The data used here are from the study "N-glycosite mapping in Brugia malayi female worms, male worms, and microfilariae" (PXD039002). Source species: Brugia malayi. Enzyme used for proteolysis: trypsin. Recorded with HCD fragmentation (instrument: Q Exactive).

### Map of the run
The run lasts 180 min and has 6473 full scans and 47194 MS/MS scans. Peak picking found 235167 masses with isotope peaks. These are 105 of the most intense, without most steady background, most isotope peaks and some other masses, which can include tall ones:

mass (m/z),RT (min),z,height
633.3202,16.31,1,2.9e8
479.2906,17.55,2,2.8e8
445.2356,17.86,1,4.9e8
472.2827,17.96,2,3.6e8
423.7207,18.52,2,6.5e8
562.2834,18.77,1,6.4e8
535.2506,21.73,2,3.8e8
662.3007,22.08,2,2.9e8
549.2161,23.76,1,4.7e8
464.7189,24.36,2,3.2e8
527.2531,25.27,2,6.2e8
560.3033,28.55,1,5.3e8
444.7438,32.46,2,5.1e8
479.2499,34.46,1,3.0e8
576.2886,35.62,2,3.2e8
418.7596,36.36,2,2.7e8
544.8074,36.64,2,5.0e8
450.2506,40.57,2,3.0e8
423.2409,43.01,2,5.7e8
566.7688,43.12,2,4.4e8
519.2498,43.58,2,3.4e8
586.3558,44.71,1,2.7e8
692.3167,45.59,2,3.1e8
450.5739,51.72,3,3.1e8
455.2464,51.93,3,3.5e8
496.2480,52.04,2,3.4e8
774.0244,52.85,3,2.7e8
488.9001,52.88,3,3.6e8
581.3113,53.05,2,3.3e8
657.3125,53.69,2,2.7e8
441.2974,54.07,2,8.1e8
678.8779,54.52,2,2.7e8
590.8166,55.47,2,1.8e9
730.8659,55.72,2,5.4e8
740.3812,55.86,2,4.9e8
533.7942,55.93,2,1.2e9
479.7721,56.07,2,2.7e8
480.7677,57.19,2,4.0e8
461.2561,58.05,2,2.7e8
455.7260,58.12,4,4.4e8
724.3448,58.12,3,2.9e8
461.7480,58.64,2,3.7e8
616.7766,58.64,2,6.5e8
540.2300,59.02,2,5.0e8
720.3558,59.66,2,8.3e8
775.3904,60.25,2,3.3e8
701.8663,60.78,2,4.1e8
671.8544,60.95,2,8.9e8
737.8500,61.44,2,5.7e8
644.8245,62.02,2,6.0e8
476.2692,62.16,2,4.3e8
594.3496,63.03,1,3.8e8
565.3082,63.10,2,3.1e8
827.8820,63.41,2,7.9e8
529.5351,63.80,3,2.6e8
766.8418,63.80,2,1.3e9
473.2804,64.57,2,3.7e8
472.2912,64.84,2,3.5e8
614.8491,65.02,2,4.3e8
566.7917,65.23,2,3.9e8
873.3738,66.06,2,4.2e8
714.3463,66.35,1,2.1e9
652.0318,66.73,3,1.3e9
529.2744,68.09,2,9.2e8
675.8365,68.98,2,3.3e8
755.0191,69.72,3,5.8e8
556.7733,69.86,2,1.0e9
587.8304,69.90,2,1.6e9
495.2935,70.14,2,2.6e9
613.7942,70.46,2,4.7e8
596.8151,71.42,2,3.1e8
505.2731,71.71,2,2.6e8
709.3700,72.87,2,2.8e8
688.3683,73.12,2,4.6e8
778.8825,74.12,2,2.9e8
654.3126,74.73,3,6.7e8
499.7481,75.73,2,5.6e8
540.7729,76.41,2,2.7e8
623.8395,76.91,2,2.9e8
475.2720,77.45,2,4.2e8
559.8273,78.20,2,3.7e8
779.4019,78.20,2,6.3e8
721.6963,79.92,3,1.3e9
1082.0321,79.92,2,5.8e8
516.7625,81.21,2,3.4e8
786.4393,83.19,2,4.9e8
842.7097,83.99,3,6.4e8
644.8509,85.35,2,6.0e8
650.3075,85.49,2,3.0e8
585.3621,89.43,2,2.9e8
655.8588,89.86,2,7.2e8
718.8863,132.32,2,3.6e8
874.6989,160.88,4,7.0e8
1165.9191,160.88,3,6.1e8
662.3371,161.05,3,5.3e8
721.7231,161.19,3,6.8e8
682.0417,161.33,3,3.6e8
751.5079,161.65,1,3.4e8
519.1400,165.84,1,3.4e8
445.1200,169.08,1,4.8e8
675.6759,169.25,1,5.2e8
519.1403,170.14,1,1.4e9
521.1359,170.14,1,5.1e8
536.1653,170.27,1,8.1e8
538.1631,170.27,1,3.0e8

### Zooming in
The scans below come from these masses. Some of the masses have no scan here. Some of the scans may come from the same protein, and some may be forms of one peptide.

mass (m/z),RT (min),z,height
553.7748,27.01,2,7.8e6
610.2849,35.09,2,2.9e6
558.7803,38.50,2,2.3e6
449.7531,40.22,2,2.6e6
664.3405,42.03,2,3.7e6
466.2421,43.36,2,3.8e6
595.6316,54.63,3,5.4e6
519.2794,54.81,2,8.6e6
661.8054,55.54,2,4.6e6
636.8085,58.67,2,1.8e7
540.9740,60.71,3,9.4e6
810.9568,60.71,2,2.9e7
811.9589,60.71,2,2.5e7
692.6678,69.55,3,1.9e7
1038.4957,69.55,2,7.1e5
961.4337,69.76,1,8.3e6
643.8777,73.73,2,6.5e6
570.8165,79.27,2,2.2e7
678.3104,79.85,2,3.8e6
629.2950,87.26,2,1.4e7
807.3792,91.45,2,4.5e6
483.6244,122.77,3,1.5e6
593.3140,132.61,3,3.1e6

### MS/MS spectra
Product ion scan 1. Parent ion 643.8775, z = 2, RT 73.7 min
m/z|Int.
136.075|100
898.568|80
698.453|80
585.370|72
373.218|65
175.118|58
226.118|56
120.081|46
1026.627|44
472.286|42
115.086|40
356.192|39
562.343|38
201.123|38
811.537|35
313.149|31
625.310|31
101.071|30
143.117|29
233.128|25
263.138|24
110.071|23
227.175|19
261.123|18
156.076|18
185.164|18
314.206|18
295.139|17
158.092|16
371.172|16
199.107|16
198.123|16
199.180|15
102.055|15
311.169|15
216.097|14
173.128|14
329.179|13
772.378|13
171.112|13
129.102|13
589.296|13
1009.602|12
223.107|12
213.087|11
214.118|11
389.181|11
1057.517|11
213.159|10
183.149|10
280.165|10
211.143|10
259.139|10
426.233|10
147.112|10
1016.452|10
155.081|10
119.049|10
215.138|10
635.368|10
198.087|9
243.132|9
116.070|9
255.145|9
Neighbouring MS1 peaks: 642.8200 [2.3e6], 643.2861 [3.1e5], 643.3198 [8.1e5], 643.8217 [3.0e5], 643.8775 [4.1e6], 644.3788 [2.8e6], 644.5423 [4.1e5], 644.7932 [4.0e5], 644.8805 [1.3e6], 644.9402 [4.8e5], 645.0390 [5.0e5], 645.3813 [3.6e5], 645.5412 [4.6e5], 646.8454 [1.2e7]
Interpreted peaks: y1 +R = 175.118; y3 +PT = 373.218; y4 +V = 472.286; y5 +I = 585.370; y6 +I = 698.453; y7 +L = 811.537; y8 +S = 898.568; y9 +Q = 1026.627; y10++ +P = 562.343; b2 +YP = 261.123; b3 +Q = 389.181; b5 +SL = 589.296; y1-NH3 = 158.092; y2-NH3 = 259.139; y3-NH3 = 356.192; y9-NH3 = 1009.602; b3-H2O = 371.172; a2 = 233.128; precursor-NH3++ = 635.368; internal PT-CO = 171.112; internal SL-CO = 173.128; internal IV-CO = 185.164; internal QS-H2O = 198.087; internal PQ-CO = 198.123; internal PT = 199.107; internal LI-CO = 199.180; internal SL = 201.123; internal IV = 213.159; internal QS = 216.097; internal PQ = 226.118; internal LI = 227.175; internal PQS-H2O = 295.139; internal QSL-H2O = 311.169; internal PQS = 313.149; internal SLI = 314.206; internal QSL = 329.179; internal PQSL = 426.233; Imm-Q = 101.071; Imm-Y = 136.075
Possible peptides:
* YPQSLIIVPTR (secure, 99%)

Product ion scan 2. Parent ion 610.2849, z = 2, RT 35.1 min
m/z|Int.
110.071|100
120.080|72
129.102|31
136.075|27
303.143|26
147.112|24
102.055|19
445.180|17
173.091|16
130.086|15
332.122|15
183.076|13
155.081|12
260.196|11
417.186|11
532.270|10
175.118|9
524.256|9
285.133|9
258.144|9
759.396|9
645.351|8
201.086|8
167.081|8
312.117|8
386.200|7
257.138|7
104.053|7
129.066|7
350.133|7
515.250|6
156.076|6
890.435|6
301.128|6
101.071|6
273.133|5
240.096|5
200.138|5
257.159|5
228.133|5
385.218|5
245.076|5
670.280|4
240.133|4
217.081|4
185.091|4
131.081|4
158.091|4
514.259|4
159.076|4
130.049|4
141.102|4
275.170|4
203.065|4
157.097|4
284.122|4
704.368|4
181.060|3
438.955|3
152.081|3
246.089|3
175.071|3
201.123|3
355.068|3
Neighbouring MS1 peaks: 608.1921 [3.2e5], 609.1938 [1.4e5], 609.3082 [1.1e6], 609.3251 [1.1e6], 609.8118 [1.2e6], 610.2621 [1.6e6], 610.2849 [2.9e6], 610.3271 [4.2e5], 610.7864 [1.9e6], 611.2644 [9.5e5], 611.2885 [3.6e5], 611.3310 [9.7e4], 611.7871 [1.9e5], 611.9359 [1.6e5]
Interpreted peaks: y1 +K = 147.112; y2 +Q = 275.170; y4 +EQ = 532.270; y5 +L = 645.351; y6 +N = 759.396; y7 +M = 890.435; b2 +EA = 201.086; y1-H2O = 129.102; y1-NH3 = 130.086; y2-H2O = 257.159; y2-NH3 = 258.144; y3-H2O = 385.218; y3-NH3 = 386.200; y4-H2O = 514.259; b2-H2O = 183.076; b3-H2O = 312.117; b6-H2O = 670.280; a1 = 102.055; a2 = 173.091; Imm-Q = 101.071; Imm-M = 104.053
Possible peptides:
* EAEMNLEQQK (secure, 99%)

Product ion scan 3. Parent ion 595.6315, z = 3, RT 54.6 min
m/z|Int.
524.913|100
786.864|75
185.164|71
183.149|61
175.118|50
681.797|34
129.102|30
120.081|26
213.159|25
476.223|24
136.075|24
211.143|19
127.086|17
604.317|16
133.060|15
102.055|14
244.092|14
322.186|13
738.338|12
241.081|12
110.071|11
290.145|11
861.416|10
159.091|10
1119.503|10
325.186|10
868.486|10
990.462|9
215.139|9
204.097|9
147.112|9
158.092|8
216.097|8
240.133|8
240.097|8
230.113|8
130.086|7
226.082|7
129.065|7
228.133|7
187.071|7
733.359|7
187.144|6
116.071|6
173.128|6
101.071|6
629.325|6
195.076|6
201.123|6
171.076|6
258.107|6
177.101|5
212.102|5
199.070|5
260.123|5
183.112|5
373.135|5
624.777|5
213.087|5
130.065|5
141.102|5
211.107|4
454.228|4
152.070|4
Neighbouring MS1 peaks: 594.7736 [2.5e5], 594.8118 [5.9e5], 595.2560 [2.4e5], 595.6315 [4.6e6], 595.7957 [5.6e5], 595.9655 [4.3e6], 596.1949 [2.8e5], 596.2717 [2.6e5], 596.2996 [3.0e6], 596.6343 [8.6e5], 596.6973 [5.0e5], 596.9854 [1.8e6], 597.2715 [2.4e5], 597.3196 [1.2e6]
Interpreted peaks: y1 +R = 175.118; y2 +D = 290.145; y3 +W = 476.223; y4 +K = 604.317; y5 +E = 733.359; y6 +Q = 861.416; y7 +E = 990.462; y8 +E = 1119.503; y9++ +E = 624.777; y10++ +N = 681.797; y11++ +L = 738.338; y12++ +P = 786.864; y12+++ = 524.913; b2 +IV = 213.159; y1-NH3 = 158.092; a2 = 185.164; internal PLN = 325.186; internal NEE = 373.135; internal PLNE = 454.228; Imm-Q = 101.071; Imm-E = 102.055; Imm-W = 159.091
Possible peptides:
* IVPLNEEEQEKWDR (secure, 99%)

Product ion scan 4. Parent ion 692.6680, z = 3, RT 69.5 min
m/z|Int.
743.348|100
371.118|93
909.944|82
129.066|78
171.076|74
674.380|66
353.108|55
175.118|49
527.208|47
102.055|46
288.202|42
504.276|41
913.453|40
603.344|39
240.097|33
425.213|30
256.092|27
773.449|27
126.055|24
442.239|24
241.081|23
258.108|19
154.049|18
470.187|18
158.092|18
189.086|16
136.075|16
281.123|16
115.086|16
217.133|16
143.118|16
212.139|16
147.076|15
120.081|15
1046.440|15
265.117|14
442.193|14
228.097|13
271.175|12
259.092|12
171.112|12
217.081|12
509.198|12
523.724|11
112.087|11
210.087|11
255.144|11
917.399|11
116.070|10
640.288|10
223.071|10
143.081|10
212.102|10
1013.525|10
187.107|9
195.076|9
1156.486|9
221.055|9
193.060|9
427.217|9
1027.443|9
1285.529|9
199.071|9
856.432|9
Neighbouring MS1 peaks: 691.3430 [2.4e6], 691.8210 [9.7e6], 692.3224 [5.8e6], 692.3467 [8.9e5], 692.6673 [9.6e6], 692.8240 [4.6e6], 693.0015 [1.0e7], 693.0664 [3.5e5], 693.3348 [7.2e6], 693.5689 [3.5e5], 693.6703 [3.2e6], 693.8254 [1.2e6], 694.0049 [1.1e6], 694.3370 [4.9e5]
Interpreted peaks: y1 +R = 175.118; y2 +I = 288.202; y4 +SE = 504.276; y5 +V = 603.344; y6 +A = 674.380; y7 +V = 773.449; y15++ = 909.944; b2 +EQ = 258.108; y1-NH3 = 158.092; y2-NH3 = 271.175; y9-H2O = 1013.525; b2-H2O = 240.097; b2-NH3 = 241.081; b8-H2O = 1027.443; b9-H2O = 1156.486; b10-H2O = 1285.529; a1 = 102.055; Imm-R-NH3 = 112.087; Imm-F = 120.081
Possible peptides:
* EQPFREEEEEVAVSEIR (probable, 90%)

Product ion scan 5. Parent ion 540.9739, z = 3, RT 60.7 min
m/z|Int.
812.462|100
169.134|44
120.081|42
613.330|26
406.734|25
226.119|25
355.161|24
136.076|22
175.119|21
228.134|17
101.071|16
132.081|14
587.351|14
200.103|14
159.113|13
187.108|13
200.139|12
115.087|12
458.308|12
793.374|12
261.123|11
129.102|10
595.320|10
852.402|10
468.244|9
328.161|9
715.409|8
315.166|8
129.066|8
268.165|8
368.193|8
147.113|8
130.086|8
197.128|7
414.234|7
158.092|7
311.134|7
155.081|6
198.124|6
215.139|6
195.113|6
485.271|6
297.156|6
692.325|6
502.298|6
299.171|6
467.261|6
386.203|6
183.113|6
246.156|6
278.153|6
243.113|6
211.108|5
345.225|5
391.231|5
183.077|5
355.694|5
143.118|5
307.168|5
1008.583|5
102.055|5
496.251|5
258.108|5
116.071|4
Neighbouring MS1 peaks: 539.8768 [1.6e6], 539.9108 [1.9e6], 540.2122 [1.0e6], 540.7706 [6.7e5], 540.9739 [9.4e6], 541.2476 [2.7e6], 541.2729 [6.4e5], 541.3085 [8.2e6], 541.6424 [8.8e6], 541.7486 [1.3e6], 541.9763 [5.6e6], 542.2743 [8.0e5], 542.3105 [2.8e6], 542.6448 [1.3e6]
Interpreted peaks: y1 +R = 175.119; y2 +A = 246.156; y3 +V = 345.225; y4 +I = 458.308; y5 +E = 587.351; y6 +Q = 715.409; y7 +P = 812.462; y7++ = 406.734; y9 +PV = 1008.583; b2 +VS = 187.108; b4 +VQ = 414.234; b5 +A = 485.271; b6 +Q = 613.330; y1-NH3 = 158.092; b3-H2O = 268.165; b5-H2O = 467.261; b5-NH3 = 468.244; b6-H2O = 595.320; a2 = 159.113; internal AQP = 297.156; internal VQA = 299.171; internal SVQ = 315.166; internal QAQ = 328.161; internal PQE = 355.161; internal SVQA = 386.203; Imm-Q = 101.071; Imm-E = 102.055
Possible peptides:
* VSVQAQPVPQEIVAR (secure, 99%)

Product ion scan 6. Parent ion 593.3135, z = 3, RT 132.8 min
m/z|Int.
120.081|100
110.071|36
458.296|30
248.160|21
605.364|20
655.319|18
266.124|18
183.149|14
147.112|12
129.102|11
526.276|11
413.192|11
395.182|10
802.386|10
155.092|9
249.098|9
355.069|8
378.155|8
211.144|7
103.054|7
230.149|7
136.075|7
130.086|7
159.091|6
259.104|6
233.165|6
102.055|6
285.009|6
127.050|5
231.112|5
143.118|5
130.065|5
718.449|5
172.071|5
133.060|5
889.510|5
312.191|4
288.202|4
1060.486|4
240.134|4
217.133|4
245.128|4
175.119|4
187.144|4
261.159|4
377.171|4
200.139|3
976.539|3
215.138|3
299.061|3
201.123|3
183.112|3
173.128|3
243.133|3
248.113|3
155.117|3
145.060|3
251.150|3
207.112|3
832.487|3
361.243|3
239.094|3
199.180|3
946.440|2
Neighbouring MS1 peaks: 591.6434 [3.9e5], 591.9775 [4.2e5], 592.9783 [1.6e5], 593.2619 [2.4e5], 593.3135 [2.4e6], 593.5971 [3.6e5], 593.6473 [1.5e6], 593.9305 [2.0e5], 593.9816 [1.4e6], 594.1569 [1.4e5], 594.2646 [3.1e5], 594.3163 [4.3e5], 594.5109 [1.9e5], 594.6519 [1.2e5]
Interpreted peaks: y1 +K = 147.112; y2 +T = 248.160; y3 +I = 361.243; y4 +P = 458.296; y5 +F = 605.364; y6 +I = 718.449; y7 +N = 832.487; y8 +G = 889.510; y9 +S = 976.539; b2 +HQ = 266.124; b3 +F = 413.192; b4 +L = 526.276; b5 +E = 655.319; b6 +F = 802.386; b8 +SG = 946.440; b9 +N = 1060.486; y1-H2O = 129.102; y1-NH3 = 130.086; y2-H2O = 230.149; b2-H2O = 248.113; b2-NH3 = 249.098; b3-H2O = 395.182; internal SG-H2O = 127.050; internal SG = 145.060; internal GN = 172.071; internal PI-CO = 183.149; internal IT-CO = 187.144; internal PI = 211.144; internal IT = 215.138; internal FP-CO = 217.133; internal FL-CO = 233.165; internal LE = 243.133; internal FP = 245.128; internal SGN = 259.104; internal FL = 261.159; internal PIT = 312.191; Imm-E = 102.055; Imm-H = 110.071; Imm-F = 120.081
Possible peptides:
* HQFLEFSGNIFPITK (secure, 99%)

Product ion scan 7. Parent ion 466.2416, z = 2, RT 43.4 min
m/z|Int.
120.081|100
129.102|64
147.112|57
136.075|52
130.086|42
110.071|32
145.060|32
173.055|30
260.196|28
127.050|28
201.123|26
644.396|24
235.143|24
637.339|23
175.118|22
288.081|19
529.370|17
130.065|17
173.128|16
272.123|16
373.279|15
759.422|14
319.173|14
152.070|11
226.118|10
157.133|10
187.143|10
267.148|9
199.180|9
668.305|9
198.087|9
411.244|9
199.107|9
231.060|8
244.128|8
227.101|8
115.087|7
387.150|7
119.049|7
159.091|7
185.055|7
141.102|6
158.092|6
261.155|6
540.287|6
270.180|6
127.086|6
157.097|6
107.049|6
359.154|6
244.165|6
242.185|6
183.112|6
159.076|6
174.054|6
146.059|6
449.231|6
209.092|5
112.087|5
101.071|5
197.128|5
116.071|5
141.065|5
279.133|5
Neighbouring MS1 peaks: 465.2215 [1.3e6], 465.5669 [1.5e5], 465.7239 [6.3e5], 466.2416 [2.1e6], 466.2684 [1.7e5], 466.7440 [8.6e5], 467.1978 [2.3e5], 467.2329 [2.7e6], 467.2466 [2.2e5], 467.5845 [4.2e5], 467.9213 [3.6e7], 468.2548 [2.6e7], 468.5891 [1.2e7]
Interpreted peaks: y1 +K = 147.112; y2 +L = 260.196; y3 +I = 373.279; y5 +GV = 529.370; y6 +D = 644.396; y7 +D = 759.422; b2 +DG = 173.055; b3 +D = 288.081; y1-H2O = 129.102; y1-NH3 = 130.086; y2-H2O = 242.185; a2 = 145.060; internal GVI = 270.180; internal DGV = 272.123; internal DDGV = 387.150
Possible peptides:
* DGDDGVILK (secure, 99%)

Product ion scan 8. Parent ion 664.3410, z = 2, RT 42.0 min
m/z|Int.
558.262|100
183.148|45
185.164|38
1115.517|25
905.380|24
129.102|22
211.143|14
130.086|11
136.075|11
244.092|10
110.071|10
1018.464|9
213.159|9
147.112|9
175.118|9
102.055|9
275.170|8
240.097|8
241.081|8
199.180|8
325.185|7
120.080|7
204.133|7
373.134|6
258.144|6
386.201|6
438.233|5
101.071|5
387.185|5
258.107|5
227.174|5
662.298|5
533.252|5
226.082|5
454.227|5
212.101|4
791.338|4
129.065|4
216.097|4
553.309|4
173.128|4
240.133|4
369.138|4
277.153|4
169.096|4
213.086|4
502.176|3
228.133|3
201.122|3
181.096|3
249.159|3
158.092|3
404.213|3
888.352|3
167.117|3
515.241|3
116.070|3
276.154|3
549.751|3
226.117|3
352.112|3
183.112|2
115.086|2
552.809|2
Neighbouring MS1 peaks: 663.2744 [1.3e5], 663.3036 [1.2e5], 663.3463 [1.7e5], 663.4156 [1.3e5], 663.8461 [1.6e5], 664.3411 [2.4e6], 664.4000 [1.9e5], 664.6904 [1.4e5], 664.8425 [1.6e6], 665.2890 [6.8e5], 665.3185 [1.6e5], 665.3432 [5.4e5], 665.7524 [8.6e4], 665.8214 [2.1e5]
Against scan 3, this peptide measures about 457.21 Da lighter. Shared peaks include scan 3's b2. Shifted by that mass: scan 3's y4 to 147.112 (y1 here), y5 to 276.154 (y2 here), y6 to 404.213 (y3 here), y7 to 533.252 (y4 here), y8 to 662.298 (y5 here).
Interpreted peaks: y1 +K = 147.112; y2 +E = 276.154; y3 +Q = 404.213; y4 +E = 533.252; y5 +E = 662.298; y6 +E = 791.338; y7 +N = 905.380; y8 +L = 1018.464; y9 +P = 1115.517; y9++ = 558.262; b2 +IV = 213.159; y1-H2O = 129.102; y1-NH3 = 130.086; y2-H2O = 258.144; y3-H2O = 386.201; y3-NH3 = 387.185; y4-H2O = 515.241; y7-NH3 = 888.352; y9-NH3++ = 549.751; a2 = 185.164; internal PL-CO = 183.148; internal PL = 211.143; internal NE-CO = 216.097; internal NE-H2O = 226.082; internal LN = 228.133; internal EQ-H2O = 240.097; internal NE = 244.092; internal EQ = 258.107; internal PLN = 325.185; internal NEE = 373.134; internal PLNE = 454.227; internal NEEE = 502.176; Imm-Q = 101.071; Imm-E = 102.055
Possible peptides:
* IVPLNEEEQEK (secure, 99%)

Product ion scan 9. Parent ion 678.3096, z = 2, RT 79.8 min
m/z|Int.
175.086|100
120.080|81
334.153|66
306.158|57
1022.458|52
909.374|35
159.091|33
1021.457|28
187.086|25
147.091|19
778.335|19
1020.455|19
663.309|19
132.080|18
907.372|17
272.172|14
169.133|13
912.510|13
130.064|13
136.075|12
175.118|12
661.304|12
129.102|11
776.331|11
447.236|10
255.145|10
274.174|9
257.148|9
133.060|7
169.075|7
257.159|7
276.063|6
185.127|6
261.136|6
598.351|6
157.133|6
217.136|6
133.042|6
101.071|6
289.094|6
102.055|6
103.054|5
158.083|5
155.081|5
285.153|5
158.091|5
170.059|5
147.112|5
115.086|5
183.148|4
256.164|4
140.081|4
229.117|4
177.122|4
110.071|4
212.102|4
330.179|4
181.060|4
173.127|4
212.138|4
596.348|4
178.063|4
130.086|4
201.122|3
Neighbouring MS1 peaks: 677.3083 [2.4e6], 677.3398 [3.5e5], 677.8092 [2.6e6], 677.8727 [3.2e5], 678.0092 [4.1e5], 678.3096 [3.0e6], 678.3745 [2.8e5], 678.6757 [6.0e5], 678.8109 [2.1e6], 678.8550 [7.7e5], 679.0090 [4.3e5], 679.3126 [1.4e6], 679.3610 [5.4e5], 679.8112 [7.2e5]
Interpreted peaks: y1 +R = 175.118; y2 +P = 272.172; y5 +C[+57.0215]QT = 661.304; y6 +D = 776.331; y7 +M = 907.372; y8 +L = 1020.455; b2 +FW = 334.153; b3 +L = 447.236; y1-NH3 = 158.091; y2-NH3 = 255.145; a2 = 306.158; Imm-Q = 101.071; Imm-F = 120.080; Imm-C(cam) = 133.042; Imm-W = 159.091; y8 iso1 = 1021.457; y8 iso2 = 1022.458
Possible peptides:
* FWLMDC[+57.0215]QTPR with an M+2 precursor (secure, 99%)

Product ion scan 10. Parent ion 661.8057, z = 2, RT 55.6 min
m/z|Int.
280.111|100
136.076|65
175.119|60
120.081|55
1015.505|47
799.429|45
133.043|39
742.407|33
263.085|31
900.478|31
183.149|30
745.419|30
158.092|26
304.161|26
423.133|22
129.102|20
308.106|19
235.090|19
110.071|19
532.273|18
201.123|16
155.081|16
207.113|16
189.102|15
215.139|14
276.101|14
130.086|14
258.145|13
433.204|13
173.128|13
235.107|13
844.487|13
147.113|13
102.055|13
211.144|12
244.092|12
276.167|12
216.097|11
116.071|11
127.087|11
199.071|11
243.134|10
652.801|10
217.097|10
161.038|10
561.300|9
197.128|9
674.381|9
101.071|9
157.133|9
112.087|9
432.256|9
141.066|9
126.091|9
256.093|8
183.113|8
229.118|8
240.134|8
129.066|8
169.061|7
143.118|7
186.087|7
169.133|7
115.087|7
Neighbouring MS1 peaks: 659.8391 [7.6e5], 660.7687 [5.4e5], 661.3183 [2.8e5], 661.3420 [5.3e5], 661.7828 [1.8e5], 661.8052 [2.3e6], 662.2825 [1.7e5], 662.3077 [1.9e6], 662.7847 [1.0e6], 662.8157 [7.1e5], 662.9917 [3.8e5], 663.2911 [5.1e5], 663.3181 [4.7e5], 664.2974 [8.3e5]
Interpreted peaks: y1 +R = 175.119; y2 +E = 304.161; y3 +E = 433.204; y4 +V = 532.273; y6 +PI = 742.407; y7 +G = 799.429; y8 +T = 900.478; y9 +D = 1015.505; b2 +C[+57.0215]F = 308.106; b3 +D = 423.133; y1-NH3 = 158.092; a1 = 133.043; a2 = 280.111; precursor-H2O++ = 652.801; internal GP-CO = 127.087; internal GP = 155.081; internal PI-CO = 183.149; internal VE-CO = 201.123; internal PI = 211.144; internal VE = 229.118; Imm-E = 102.055; Imm-R-NH3 = 112.087; Imm-F = 120.081
Possible peptides:
* C[+57.0215]FDTGPIVEER (secure, 99%)

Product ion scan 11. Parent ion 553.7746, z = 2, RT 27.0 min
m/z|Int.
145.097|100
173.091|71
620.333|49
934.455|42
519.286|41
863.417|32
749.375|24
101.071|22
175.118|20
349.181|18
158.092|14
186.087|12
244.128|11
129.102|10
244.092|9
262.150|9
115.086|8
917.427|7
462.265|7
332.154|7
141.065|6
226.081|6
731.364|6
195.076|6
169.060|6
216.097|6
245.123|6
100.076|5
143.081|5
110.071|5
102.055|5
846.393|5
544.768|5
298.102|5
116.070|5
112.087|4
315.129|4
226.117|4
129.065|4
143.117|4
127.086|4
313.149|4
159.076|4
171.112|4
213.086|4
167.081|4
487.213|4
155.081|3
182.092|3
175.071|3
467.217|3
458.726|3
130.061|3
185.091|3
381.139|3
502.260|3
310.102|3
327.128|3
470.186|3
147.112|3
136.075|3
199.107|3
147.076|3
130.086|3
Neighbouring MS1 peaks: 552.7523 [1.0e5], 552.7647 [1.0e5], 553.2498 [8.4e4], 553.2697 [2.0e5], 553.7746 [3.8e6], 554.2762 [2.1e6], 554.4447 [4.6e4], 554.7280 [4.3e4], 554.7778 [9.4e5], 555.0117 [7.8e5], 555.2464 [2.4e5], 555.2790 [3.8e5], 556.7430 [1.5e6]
Interpreted peaks: y1 +R = 175.118; y2 +S = 262.150; y3 +S = 349.181; y4 +L = 462.265; y5 +G = 519.286; y6 +T = 620.333; y7 +E = 749.375; y8 +N = 863.417; y9 +A = 934.455; b2 +TA = 173.091; b3 +A = 244.128; b5 +NE = 487.213; y1-NH3 = 158.092; y2-NH3 = 245.123; y3-NH3 = 332.154; y5-NH3 = 502.260; y7-H2O = 731.364; y8-NH3 = 846.393; y9-NH3 = 917.427; y9-H2O++ = 458.726; b2-H2O = 155.081; b3-H2O = 226.117; b5-NH3 = 470.186; a2 = 145.097; precursor-H2O++ = 544.768; internal AA-CO = 115.086; internal TG-H2O = 141.065; internal AA = 143.081; internal GL-CO = 143.117; internal SS-CO = 147.076; internal TG = 159.076; internal GL = 171.112; internal SS = 175.071; internal AN = 186.087; internal NE-CO = 216.097; internal NE-H2O = 226.081; internal NE = 244.092; internal ANE = 315.129; Imm-E = 102.055; Imm-R-NH3 = 112.087
Possible peptides:
* TAANETGLSSR (secure, 99%)

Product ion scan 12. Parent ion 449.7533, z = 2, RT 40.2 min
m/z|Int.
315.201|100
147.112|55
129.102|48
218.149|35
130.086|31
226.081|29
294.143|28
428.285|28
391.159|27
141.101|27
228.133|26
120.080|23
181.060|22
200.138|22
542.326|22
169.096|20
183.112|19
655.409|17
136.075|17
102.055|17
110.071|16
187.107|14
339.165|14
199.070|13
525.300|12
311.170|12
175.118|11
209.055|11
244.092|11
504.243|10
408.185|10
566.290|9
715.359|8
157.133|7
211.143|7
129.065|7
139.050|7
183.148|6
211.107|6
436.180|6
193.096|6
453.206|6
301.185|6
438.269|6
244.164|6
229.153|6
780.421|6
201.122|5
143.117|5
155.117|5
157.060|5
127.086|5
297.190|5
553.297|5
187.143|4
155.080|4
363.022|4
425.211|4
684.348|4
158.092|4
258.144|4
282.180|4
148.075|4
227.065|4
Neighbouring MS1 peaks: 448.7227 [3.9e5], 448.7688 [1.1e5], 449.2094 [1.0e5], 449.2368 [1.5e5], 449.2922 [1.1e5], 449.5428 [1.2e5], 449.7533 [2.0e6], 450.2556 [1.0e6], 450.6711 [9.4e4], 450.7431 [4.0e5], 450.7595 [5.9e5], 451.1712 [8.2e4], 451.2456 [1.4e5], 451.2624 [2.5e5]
Interpreted peaks: y1 +K = 147.112; y2 +A = 218.149; y3 +P = 315.201; y4 +L = 428.285; y5 +N = 542.326; y6 +L = 655.409; b2 +EN = 244.092; y1-H2O = 129.102; y1-NH3 = 130.086; y2-H2O = 200.138; y2-NH3 = 201.122; y3-H2O = 297.190; y5-NH3 = 525.300; b2-H2O = 226.081; b2-NH3 = 227.065; b3-H2O = 339.165; b4-H2O = 453.206; b5-H2O = 566.290; a1 = 102.055; internal PA-CO = 141.101; internal PA = 169.096; internal LP-CO = 183.148; internal LP = 211.143; internal NL = 228.133; internal LPA = 282.180; internal LNLP = 438.269
Possible peptides:
* ENLNLPAK (secure, 99%)

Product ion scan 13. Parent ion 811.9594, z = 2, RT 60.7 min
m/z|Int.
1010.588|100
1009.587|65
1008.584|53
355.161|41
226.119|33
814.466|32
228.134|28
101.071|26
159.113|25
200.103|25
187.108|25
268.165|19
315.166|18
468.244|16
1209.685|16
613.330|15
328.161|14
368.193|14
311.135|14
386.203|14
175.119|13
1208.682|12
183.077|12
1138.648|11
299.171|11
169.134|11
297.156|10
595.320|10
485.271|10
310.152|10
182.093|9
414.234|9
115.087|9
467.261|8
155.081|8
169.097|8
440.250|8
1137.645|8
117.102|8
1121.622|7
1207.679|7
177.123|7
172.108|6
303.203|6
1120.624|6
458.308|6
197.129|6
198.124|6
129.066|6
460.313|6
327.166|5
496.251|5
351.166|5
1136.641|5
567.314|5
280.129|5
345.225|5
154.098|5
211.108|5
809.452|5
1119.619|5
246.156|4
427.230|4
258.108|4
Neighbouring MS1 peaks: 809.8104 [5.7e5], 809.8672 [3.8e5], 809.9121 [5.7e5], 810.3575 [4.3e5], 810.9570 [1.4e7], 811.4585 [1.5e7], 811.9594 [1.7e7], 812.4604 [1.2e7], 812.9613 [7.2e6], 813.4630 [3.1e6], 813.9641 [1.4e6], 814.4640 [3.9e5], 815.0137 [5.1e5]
Interpreted peaks: y1 +R = 175.119; y2 +A = 246.156; y3 +V = 345.225; y4 +I = 458.308; y9 = 1008.584; y10 +Q = 1136.641; y11 +A = 1207.679; b2 +VS = 187.108; b4 +VQ = 414.234; b5 +A = 485.271; b6 +Q = 613.330; b8 +PV = 809.452; y10-NH3 = 1119.619; b2-H2O = 169.097; b3-H2O = 268.165; b5-H2O = 467.261; b5-NH3 = 468.244; b6-H2O = 595.320; a2 = 159.113; internal AQP = 297.156; internal VQA = 299.171; internal SVQ = 315.166; internal QAQ = 328.161; internal PQE = 355.161; internal SVQA = 386.203; internal VQAQ = 427.230; internal PQEIV = 567.314; Imm-Q = 101.071; y9 iso1 = 1009.587; y9 iso2 = 1010.588; y10-NH3 iso1 = 1120.624; y10-NH3 iso2 = 1121.622; y10 iso1 = 1137.645; y10 iso2 = 1138.648; y11 iso1 = 1208.682; y11 iso2 = 1209.685
Possible peptides:
* VSVQAQPVPQEIVAR with an M+2 precursor (secure, 99%)

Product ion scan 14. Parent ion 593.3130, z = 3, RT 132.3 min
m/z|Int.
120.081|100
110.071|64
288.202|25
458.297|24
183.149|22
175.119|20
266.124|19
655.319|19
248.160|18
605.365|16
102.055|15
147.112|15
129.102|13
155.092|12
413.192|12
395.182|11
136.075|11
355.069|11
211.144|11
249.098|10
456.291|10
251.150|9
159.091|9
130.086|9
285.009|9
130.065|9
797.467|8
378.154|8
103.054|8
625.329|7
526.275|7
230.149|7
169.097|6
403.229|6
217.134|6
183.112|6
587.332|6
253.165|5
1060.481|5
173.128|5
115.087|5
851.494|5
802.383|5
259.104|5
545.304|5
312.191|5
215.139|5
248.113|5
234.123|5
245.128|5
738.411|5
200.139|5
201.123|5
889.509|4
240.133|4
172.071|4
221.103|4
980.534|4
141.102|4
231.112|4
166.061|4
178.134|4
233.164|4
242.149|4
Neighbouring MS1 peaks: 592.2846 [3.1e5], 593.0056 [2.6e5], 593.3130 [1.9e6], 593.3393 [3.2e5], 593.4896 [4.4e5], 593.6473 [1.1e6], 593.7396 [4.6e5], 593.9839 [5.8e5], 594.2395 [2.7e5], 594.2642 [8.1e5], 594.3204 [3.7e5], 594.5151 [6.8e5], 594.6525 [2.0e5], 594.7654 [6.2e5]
Same precursor as scan 6. Recurring here: scan 6's b5, b6, b9, y1, y2, y4, y5 and y8.
Interpreted peaks: y1 +K = 147.112; y2 +T = 248.160; y4 +PI = 458.297; y5 +F = 605.365; y8 +GNI = 889.509; b2 +HQ = 266.124; b3 +F = 413.192; b4 +L = 526.275; b5 +E = 655.319; b6 +F = 802.383; b9 +SGN = 1060.481; y1-H2O = 129.102; y1-NH3 = 130.086; y2-H2O = 230.149; b2-H2O = 248.113; b2-NH3 = 249.098; b3-H2O = 395.182; internal GN = 172.071; internal PI-CO = 183.149; internal PI = 211.144; internal IT = 215.139; internal FP-CO = 217.134; internal FP = 245.128; internal SGN = 259.104; internal PIT = 312.191; Imm-E = 102.055; Imm-H = 110.071; Imm-F = 120.081
Possible peptides:
* HQFLEFSGNIFPITK (secure, 99%)

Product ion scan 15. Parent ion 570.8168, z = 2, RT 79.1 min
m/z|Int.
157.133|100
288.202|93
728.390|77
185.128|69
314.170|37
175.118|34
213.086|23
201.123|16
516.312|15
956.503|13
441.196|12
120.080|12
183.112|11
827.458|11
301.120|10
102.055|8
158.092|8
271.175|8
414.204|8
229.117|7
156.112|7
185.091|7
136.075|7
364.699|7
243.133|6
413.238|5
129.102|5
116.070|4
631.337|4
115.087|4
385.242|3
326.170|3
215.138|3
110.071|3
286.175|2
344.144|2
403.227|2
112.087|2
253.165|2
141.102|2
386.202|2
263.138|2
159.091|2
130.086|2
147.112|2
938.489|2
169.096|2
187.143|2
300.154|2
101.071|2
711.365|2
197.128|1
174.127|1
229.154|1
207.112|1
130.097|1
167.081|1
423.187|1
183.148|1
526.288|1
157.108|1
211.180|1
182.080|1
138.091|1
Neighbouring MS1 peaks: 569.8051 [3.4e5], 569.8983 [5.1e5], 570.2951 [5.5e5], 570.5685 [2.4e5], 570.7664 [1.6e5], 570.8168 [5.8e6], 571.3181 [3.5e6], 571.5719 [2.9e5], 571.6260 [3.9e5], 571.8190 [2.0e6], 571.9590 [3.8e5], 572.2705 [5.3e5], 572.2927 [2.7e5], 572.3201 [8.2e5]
Interpreted peaks: y1 +R = 175.118; y2 +I = 288.202; y3 +D = 403.227; y4 +I = 516.312; y5 +D = 631.337; y6 +P = 728.390; y6++ = 364.699; y7 +V = 827.458; y8 +E = 956.503; b2 +AL = 185.128; b3 +E = 314.170; b4 +V = 413.238; y1-H2O = 157.108; y1-NH3 = 158.092; y2-NH3 = 271.175; y3-NH3 = 386.202; y6-NH3 = 711.365; y8-H2O = 938.489; y9-H2O++ = 526.288; a2 = 157.133; a3 = 286.175; a4 = 385.242; internal PD-CO = 185.091; internal VP = 197.128; internal EV-CO = 201.123; internal PD = 213.086; internal LE-CO = 215.138; internal EV = 229.117; internal LE = 243.133; internal EVP = 326.170; internal DID = 344.144; internal EVPD = 441.196; Imm-E = 102.055; Imm-R-NH3 = 112.087
Possible peptides:
* ALEVPDIDIR (secure, 99%)

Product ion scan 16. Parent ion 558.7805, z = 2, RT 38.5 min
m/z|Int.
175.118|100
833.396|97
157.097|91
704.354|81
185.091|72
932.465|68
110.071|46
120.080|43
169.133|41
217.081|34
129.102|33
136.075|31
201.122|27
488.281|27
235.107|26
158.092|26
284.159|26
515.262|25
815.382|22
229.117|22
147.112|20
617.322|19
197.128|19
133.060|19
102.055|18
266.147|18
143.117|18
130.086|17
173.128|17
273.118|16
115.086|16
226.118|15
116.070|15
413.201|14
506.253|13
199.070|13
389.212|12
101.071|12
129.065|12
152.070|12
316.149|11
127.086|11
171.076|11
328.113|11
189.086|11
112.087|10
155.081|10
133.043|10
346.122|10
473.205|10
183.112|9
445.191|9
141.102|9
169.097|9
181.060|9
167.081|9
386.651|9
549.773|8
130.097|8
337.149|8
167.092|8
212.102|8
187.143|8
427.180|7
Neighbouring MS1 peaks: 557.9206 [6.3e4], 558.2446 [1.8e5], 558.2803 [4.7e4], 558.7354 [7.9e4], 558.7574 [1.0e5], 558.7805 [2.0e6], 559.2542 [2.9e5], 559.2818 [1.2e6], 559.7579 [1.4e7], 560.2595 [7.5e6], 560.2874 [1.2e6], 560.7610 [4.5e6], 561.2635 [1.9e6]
Interpreted peaks: y1 +R = 175.118; y3 +VD = 389.212; y4 +V = 488.281; y5 +E = 617.322; y6 +S = 704.354; y7 +E = 833.396; y8 +V = 932.465; y9++ +P = 515.262; b2 +SP = 185.091; b3 +V = 284.159; b4 +E = 413.201; y1-NH3 = 158.092; y2-NH3 = 273.118; y7-H2O = 815.382; y9-H2O++ = 506.253; b2-H2O = 167.081; b3-H2O = 266.147; a2 = 157.097; precursor-H2O++ = 549.773; internal PV-CO = 169.133; internal ES-CO = 189.086; internal PV = 197.128; internal ES-H2O = 199.070; internal VE-CO = 201.122; internal ES = 217.081; internal VE = 229.117; internal VES = 316.149; internal ESE-H2O = 328.113; internal ESE = 346.122; internal VESE = 445.191; Imm-E = 102.055; Imm-R-NH3 = 112.087
Possible peptides:
* SPVESEVVDR (secure, 99%)

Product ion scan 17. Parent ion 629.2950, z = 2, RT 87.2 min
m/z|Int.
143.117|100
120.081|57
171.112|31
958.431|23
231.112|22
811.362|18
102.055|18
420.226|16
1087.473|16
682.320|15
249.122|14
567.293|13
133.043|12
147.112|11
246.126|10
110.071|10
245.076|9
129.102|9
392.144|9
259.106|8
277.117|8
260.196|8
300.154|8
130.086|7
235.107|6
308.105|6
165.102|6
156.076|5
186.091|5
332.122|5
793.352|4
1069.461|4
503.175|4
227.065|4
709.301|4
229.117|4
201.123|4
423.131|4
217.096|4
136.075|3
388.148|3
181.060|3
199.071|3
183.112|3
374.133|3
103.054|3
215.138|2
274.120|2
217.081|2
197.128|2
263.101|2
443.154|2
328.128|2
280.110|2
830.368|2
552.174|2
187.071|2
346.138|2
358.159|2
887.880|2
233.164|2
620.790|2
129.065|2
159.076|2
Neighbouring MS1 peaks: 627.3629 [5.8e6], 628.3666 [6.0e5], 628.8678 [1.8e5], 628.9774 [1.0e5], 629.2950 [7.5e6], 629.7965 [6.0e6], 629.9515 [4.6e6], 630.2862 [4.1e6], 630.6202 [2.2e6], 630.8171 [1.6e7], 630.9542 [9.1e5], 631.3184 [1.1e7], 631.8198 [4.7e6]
Interpreted peaks: y1 +K = 147.112; y2 +L = 260.196; y3 +C[+57.0215] = 420.226; y4 +F = 567.293; y5 +D = 682.320; y6 +E = 811.362; y7 +F = 958.431; y8 +E = 1087.473; b2 +GI = 171.112; b3 +E = 300.154; y1-H2O = 129.102; y1-NH3 = 130.086; y6-H2O = 793.352; y8-H2O = 1069.461; a2 = 143.117; internal ED-CO = 217.081; internal ED-H2O = 227.065; internal DF-CO = 235.107; internal ED = 245.076; internal C[+57.0215]L-CO = 246.126; internal EF-CO = 249.122; internal EF-H2O = 259.106; internal DF = 263.101; internal C[+57.0215]L = 274.120; internal EF = 277.117; internal FC[+57.0215]-CO = 280.110; internal FC[+57.0215] = 308.105; internal FED-H2O = 374.133; internal FED = 392.144; internal DFC[+57.0215] = 423.131; internal EDFC[+57.0215] = 552.174; Imm-E = 102.055; Imm-F = 120.081; Imm-C(cam) = 133.043
Possible peptides:
* GIEFEDFC[+57.0215]LK (secure, 99%)

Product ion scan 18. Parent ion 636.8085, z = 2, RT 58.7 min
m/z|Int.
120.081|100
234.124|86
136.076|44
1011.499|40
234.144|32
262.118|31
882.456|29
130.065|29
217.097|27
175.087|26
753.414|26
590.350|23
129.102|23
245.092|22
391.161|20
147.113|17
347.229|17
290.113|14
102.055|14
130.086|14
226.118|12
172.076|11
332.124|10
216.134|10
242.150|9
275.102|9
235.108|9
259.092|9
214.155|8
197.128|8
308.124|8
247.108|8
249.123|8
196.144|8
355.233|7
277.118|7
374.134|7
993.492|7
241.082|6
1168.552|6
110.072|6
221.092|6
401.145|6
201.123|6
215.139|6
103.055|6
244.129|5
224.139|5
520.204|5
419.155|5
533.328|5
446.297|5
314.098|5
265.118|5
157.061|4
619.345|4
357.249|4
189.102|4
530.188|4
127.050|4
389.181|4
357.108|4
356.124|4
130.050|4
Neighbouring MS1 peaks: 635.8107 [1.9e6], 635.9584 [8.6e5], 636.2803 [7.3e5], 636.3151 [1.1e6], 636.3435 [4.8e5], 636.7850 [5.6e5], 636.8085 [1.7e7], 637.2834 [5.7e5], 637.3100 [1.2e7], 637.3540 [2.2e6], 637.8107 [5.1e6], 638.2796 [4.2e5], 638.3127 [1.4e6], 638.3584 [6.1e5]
Interpreted peaks: y1 +K = 147.113; y2 +S = 234.144; y3 +I = 347.229; y4 +V = 446.297; y5 +S = 533.328; y6 +G = 590.350; y7 +Y = 753.414; y8 +E = 882.456; y9 +E = 1011.499; b2 +NF = 262.118; b3 +E = 391.161; b4 +E = 520.204; y1-H2O = 129.102; y1-NH3 = 130.086; y2-H2O = 216.134; y9-H2O = 993.492; b2-NH3 = 245.092; b3-NH3 = 374.134; a2 = 234.124; internal IS = 201.123; internal YG = 221.092; internal GSV-H2O = 226.118; internal EE-H2O = 241.082; internal GSV = 244.129; internal FE-CO = 249.123; internal EE = 259.092; internal FE = 277.118; internal YGS-H2O = 290.113; internal YGS = 308.124; Imm-E = 102.055; Imm-F = 120.081; Imm-Y = 136.076
Possible peptides:
* NFEEYGSVISK (secure, 99%)

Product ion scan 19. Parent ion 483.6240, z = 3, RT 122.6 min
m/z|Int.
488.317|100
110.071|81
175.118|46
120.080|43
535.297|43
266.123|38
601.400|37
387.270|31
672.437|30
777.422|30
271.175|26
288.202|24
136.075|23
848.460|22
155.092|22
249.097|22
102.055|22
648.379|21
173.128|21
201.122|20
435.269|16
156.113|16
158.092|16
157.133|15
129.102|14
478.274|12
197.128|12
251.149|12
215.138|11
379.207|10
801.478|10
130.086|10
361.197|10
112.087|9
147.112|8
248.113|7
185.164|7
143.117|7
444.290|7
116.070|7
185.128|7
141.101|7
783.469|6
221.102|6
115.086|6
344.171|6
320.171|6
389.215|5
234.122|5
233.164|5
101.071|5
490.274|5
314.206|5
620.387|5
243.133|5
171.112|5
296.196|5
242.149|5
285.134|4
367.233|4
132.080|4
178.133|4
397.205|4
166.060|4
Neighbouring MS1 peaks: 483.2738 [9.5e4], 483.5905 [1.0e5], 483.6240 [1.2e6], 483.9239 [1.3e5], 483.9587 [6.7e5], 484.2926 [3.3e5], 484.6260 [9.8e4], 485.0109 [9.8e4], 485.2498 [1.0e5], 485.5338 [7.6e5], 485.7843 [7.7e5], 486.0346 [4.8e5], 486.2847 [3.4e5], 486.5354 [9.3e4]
Interpreted peaks: y1 +R = 175.118; y2 +L = 288.202; y3 +V = 387.270; y4 +T = 488.317; y5 +I = 601.400; y6 +A = 672.437; y7 +E = 801.478; b2 +HQ = 266.123; b3 +L = 379.207; b4 +V = 478.274; b5 +G = 535.297; b6 +L = 648.379; b7 +E = 777.422; b7++ = 389.215; b8 +A = 848.460; y1-NH3 = 158.092; y2-NH3 = 271.175; y7-H2O = 783.469; b2-H2O = 248.113; b2-NH3 = 249.097; b3-H2O = 361.197; a6 = 620.387; internal GL-CO = 143.117; internal AI-CO = 157.133; internal GL = 171.112; internal TV-CO = 173.128; internal AI = 185.128; internal IT-H2O = 197.128; internal TV = 201.122; internal IT = 215.138; internal QL = 242.149; internal LE = 243.133; internal ITV-H2O = 296.196; internal ITV = 314.206; Imm-Q = 101.071; Imm-E = 102.055; Imm-H = 110.071; Imm-R-NH3 = 112.087
Possible peptides:
* HQLVGLEAITVLR (secure, 99%)

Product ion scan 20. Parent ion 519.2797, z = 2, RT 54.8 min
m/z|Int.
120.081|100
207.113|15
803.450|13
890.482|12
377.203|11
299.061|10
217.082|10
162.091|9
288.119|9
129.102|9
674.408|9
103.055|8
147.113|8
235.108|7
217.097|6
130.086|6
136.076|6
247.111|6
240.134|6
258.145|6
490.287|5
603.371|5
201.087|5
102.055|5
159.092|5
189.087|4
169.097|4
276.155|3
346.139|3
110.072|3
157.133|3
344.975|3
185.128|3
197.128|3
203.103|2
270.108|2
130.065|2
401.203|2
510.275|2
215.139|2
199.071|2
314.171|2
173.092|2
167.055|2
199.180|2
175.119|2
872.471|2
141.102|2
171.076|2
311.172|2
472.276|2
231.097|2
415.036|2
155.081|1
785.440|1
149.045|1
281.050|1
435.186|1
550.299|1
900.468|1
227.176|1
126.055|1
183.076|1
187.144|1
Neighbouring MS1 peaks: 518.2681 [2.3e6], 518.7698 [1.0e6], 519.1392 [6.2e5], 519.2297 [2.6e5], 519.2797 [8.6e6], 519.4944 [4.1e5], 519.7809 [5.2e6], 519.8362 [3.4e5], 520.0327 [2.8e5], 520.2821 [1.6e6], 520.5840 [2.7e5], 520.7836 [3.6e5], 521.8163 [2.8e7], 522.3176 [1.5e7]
Interpreted peaks: y1 +K = 147.113; y2 +E = 276.155; y3 +T = 377.203; y4 +L = 490.287; y5 +L = 603.371; y6 +A = 674.408; y7 +E = 803.450; y8 +S = 890.482; b2 +FS = 235.108; b4 +EA = 435.186; y1-H2O = 129.102; y1-NH3 = 130.086; y2-H2O = 258.145; y4-H2O = 472.276; y7-H2O = 785.440; y8-H2O = 872.471; b2-H2O = 217.097; b3-H2O = 346.139; a2 = 207.113; precursor-H2O++ = 510.275; internal AL-CO = 157.133; internal EA-CO = 173.092; internal EA-H2O = 183.076; internal AL = 185.128; internal LT-CO = 187.144; internal SE-CO = 189.087; internal LT-H2O = 197.128; internal SE-H2O = 199.071; internal LL-CO = 199.180; internal EA = 201.087; internal TE-CO = 203.103; internal LT = 215.139; internal SE = 217.082; internal LL = 227.176; internal TE = 231.097; internal SEA-H2O = 270.108; internal SEA = 288.119; internal EAL = 314.171; internal SEAL = 401.203; Imm-E = 102.055; Imm-F = 120.081
Possible peptides:
* FSEALLTEK (secure, 99%)

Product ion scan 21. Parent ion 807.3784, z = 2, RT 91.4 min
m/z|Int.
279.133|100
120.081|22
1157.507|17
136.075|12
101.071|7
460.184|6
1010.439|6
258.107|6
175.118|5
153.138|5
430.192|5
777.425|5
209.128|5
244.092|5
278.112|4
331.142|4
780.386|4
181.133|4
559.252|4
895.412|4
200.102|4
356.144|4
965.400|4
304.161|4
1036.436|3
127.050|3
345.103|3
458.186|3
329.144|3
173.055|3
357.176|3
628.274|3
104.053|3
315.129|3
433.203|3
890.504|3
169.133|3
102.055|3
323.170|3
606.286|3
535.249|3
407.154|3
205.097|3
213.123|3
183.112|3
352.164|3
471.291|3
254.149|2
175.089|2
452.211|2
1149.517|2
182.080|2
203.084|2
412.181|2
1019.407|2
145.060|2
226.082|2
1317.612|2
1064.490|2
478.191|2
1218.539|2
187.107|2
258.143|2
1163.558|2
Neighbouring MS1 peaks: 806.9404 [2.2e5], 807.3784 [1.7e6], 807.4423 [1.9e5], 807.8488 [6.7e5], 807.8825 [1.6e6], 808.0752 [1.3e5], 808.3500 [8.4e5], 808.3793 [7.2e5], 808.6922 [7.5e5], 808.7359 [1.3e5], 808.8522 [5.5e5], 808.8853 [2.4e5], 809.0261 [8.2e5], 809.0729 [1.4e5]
Interpreted peaks: y1 +Y = 182.080; y2 +P = 279.133; b2 +MA = 203.084; b3 +Q = 331.142; b4 +E = 460.184; b5 +V = 559.252; b8 +YNE = 965.400; b9 +A = 1036.436; b10 +I = 1149.517; b9-NH3 = 1019.407; b11-H2O = 1218.539; b12-H2O = 1317.612; a2 = 175.089; internal SV = 187.107; internal AQ = 200.102; internal NE-H2O = 226.082; internal NE = 244.092; internal QE = 258.107; internal YN = 278.112; internal NEA = 315.129; internal AQE = 329.144; internal QEV = 357.176; internal YNE = 407.154; internal YNEA = 478.191; Imm-Q = 101.071; Imm-E = 102.055; Imm-M = 104.053; Imm-Y = 136.075
Possible peptides:
* MAQEVYNEAISVPY (secure, 99%)

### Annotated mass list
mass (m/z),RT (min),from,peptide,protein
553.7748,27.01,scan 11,TAANETGLSSR,Bma-unc-44
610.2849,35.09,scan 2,EAEMNLEQQK,Bma-unc-44
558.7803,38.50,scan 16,SPVESEVVDR,Bma-unc-44
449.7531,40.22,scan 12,ENLNLPAK,Bma-cgh-1
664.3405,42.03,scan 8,IVPLNEEEQEK,Bma-unc-44
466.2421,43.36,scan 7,DGDDGVILK,Bma-unc-44
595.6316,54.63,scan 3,IVPLNEEEQEKWDR,Bma-unc-44
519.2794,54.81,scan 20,FSEALLTEK,Bma-unc-44
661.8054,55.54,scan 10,C[+57.0215]FDTGPIVEER,Bma-unc-44
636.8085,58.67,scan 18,NFEEYGSVISK,Bma-unc-44
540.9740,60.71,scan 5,VSVQAQPVPQEIVAR,Bma-unc-44
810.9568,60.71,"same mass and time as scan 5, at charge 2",VSVQAQPVPQEIVAR,Bma-unc-44
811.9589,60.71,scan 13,VSVQAQPVPQEIVAR with an M+2 precursor,Bma-unc-44
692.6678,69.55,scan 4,EQPFREEEEEVAVSEIR,Bma-unc-44
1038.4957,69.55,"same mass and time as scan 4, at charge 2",EQPFREEEEEVAVSEIR,Bma-unc-44
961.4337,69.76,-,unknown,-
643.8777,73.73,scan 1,YPQSLIIVPTR,Bma-cgh-1
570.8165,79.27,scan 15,ALEVPDIDIR,Bma-unc-44
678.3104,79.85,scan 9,FWLMDC[+57.0215]QTPR with an M+2 precursor,Bma-unc-44
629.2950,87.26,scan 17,GIEFEDFC[+57.0215]LK,Bma-cgh-1
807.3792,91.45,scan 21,MAQEVYNEAISVPY,Bma-unc-44
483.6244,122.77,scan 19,HQLVGLEAITVLR,Bma-unc-44
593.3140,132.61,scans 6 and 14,HQFLEFSGNIFPITK,Bma-unc-44

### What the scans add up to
- Scans 1, 12 and 17: 3 peptides of RNA helicase (Bma-cgh-1, A0A4E9FBG8). These scans cover residues 15-22, 36-45 and 105-115 of its 471 residues.
- Scans 2, 3, 4, 5, 6, 7, 8, 9, 10, 11, 13, 14, 15, 16, 18, 19, 20 and 21: 16 peptides of BMA-UNC-44, isoform h (Bma-unc-44, A0A0J9XLP7). These scans cover residues 1172-1186, 1281-1290, 1295-1308, 1362-1376, 1452-1460, 1493-1502, 1506-1518, 1619-1635, 1653-1663, 1683-1696, 1700-1709, 1727-1735, 1754-1764, 2222-2232 and 2360-2369 of its 5679 residues.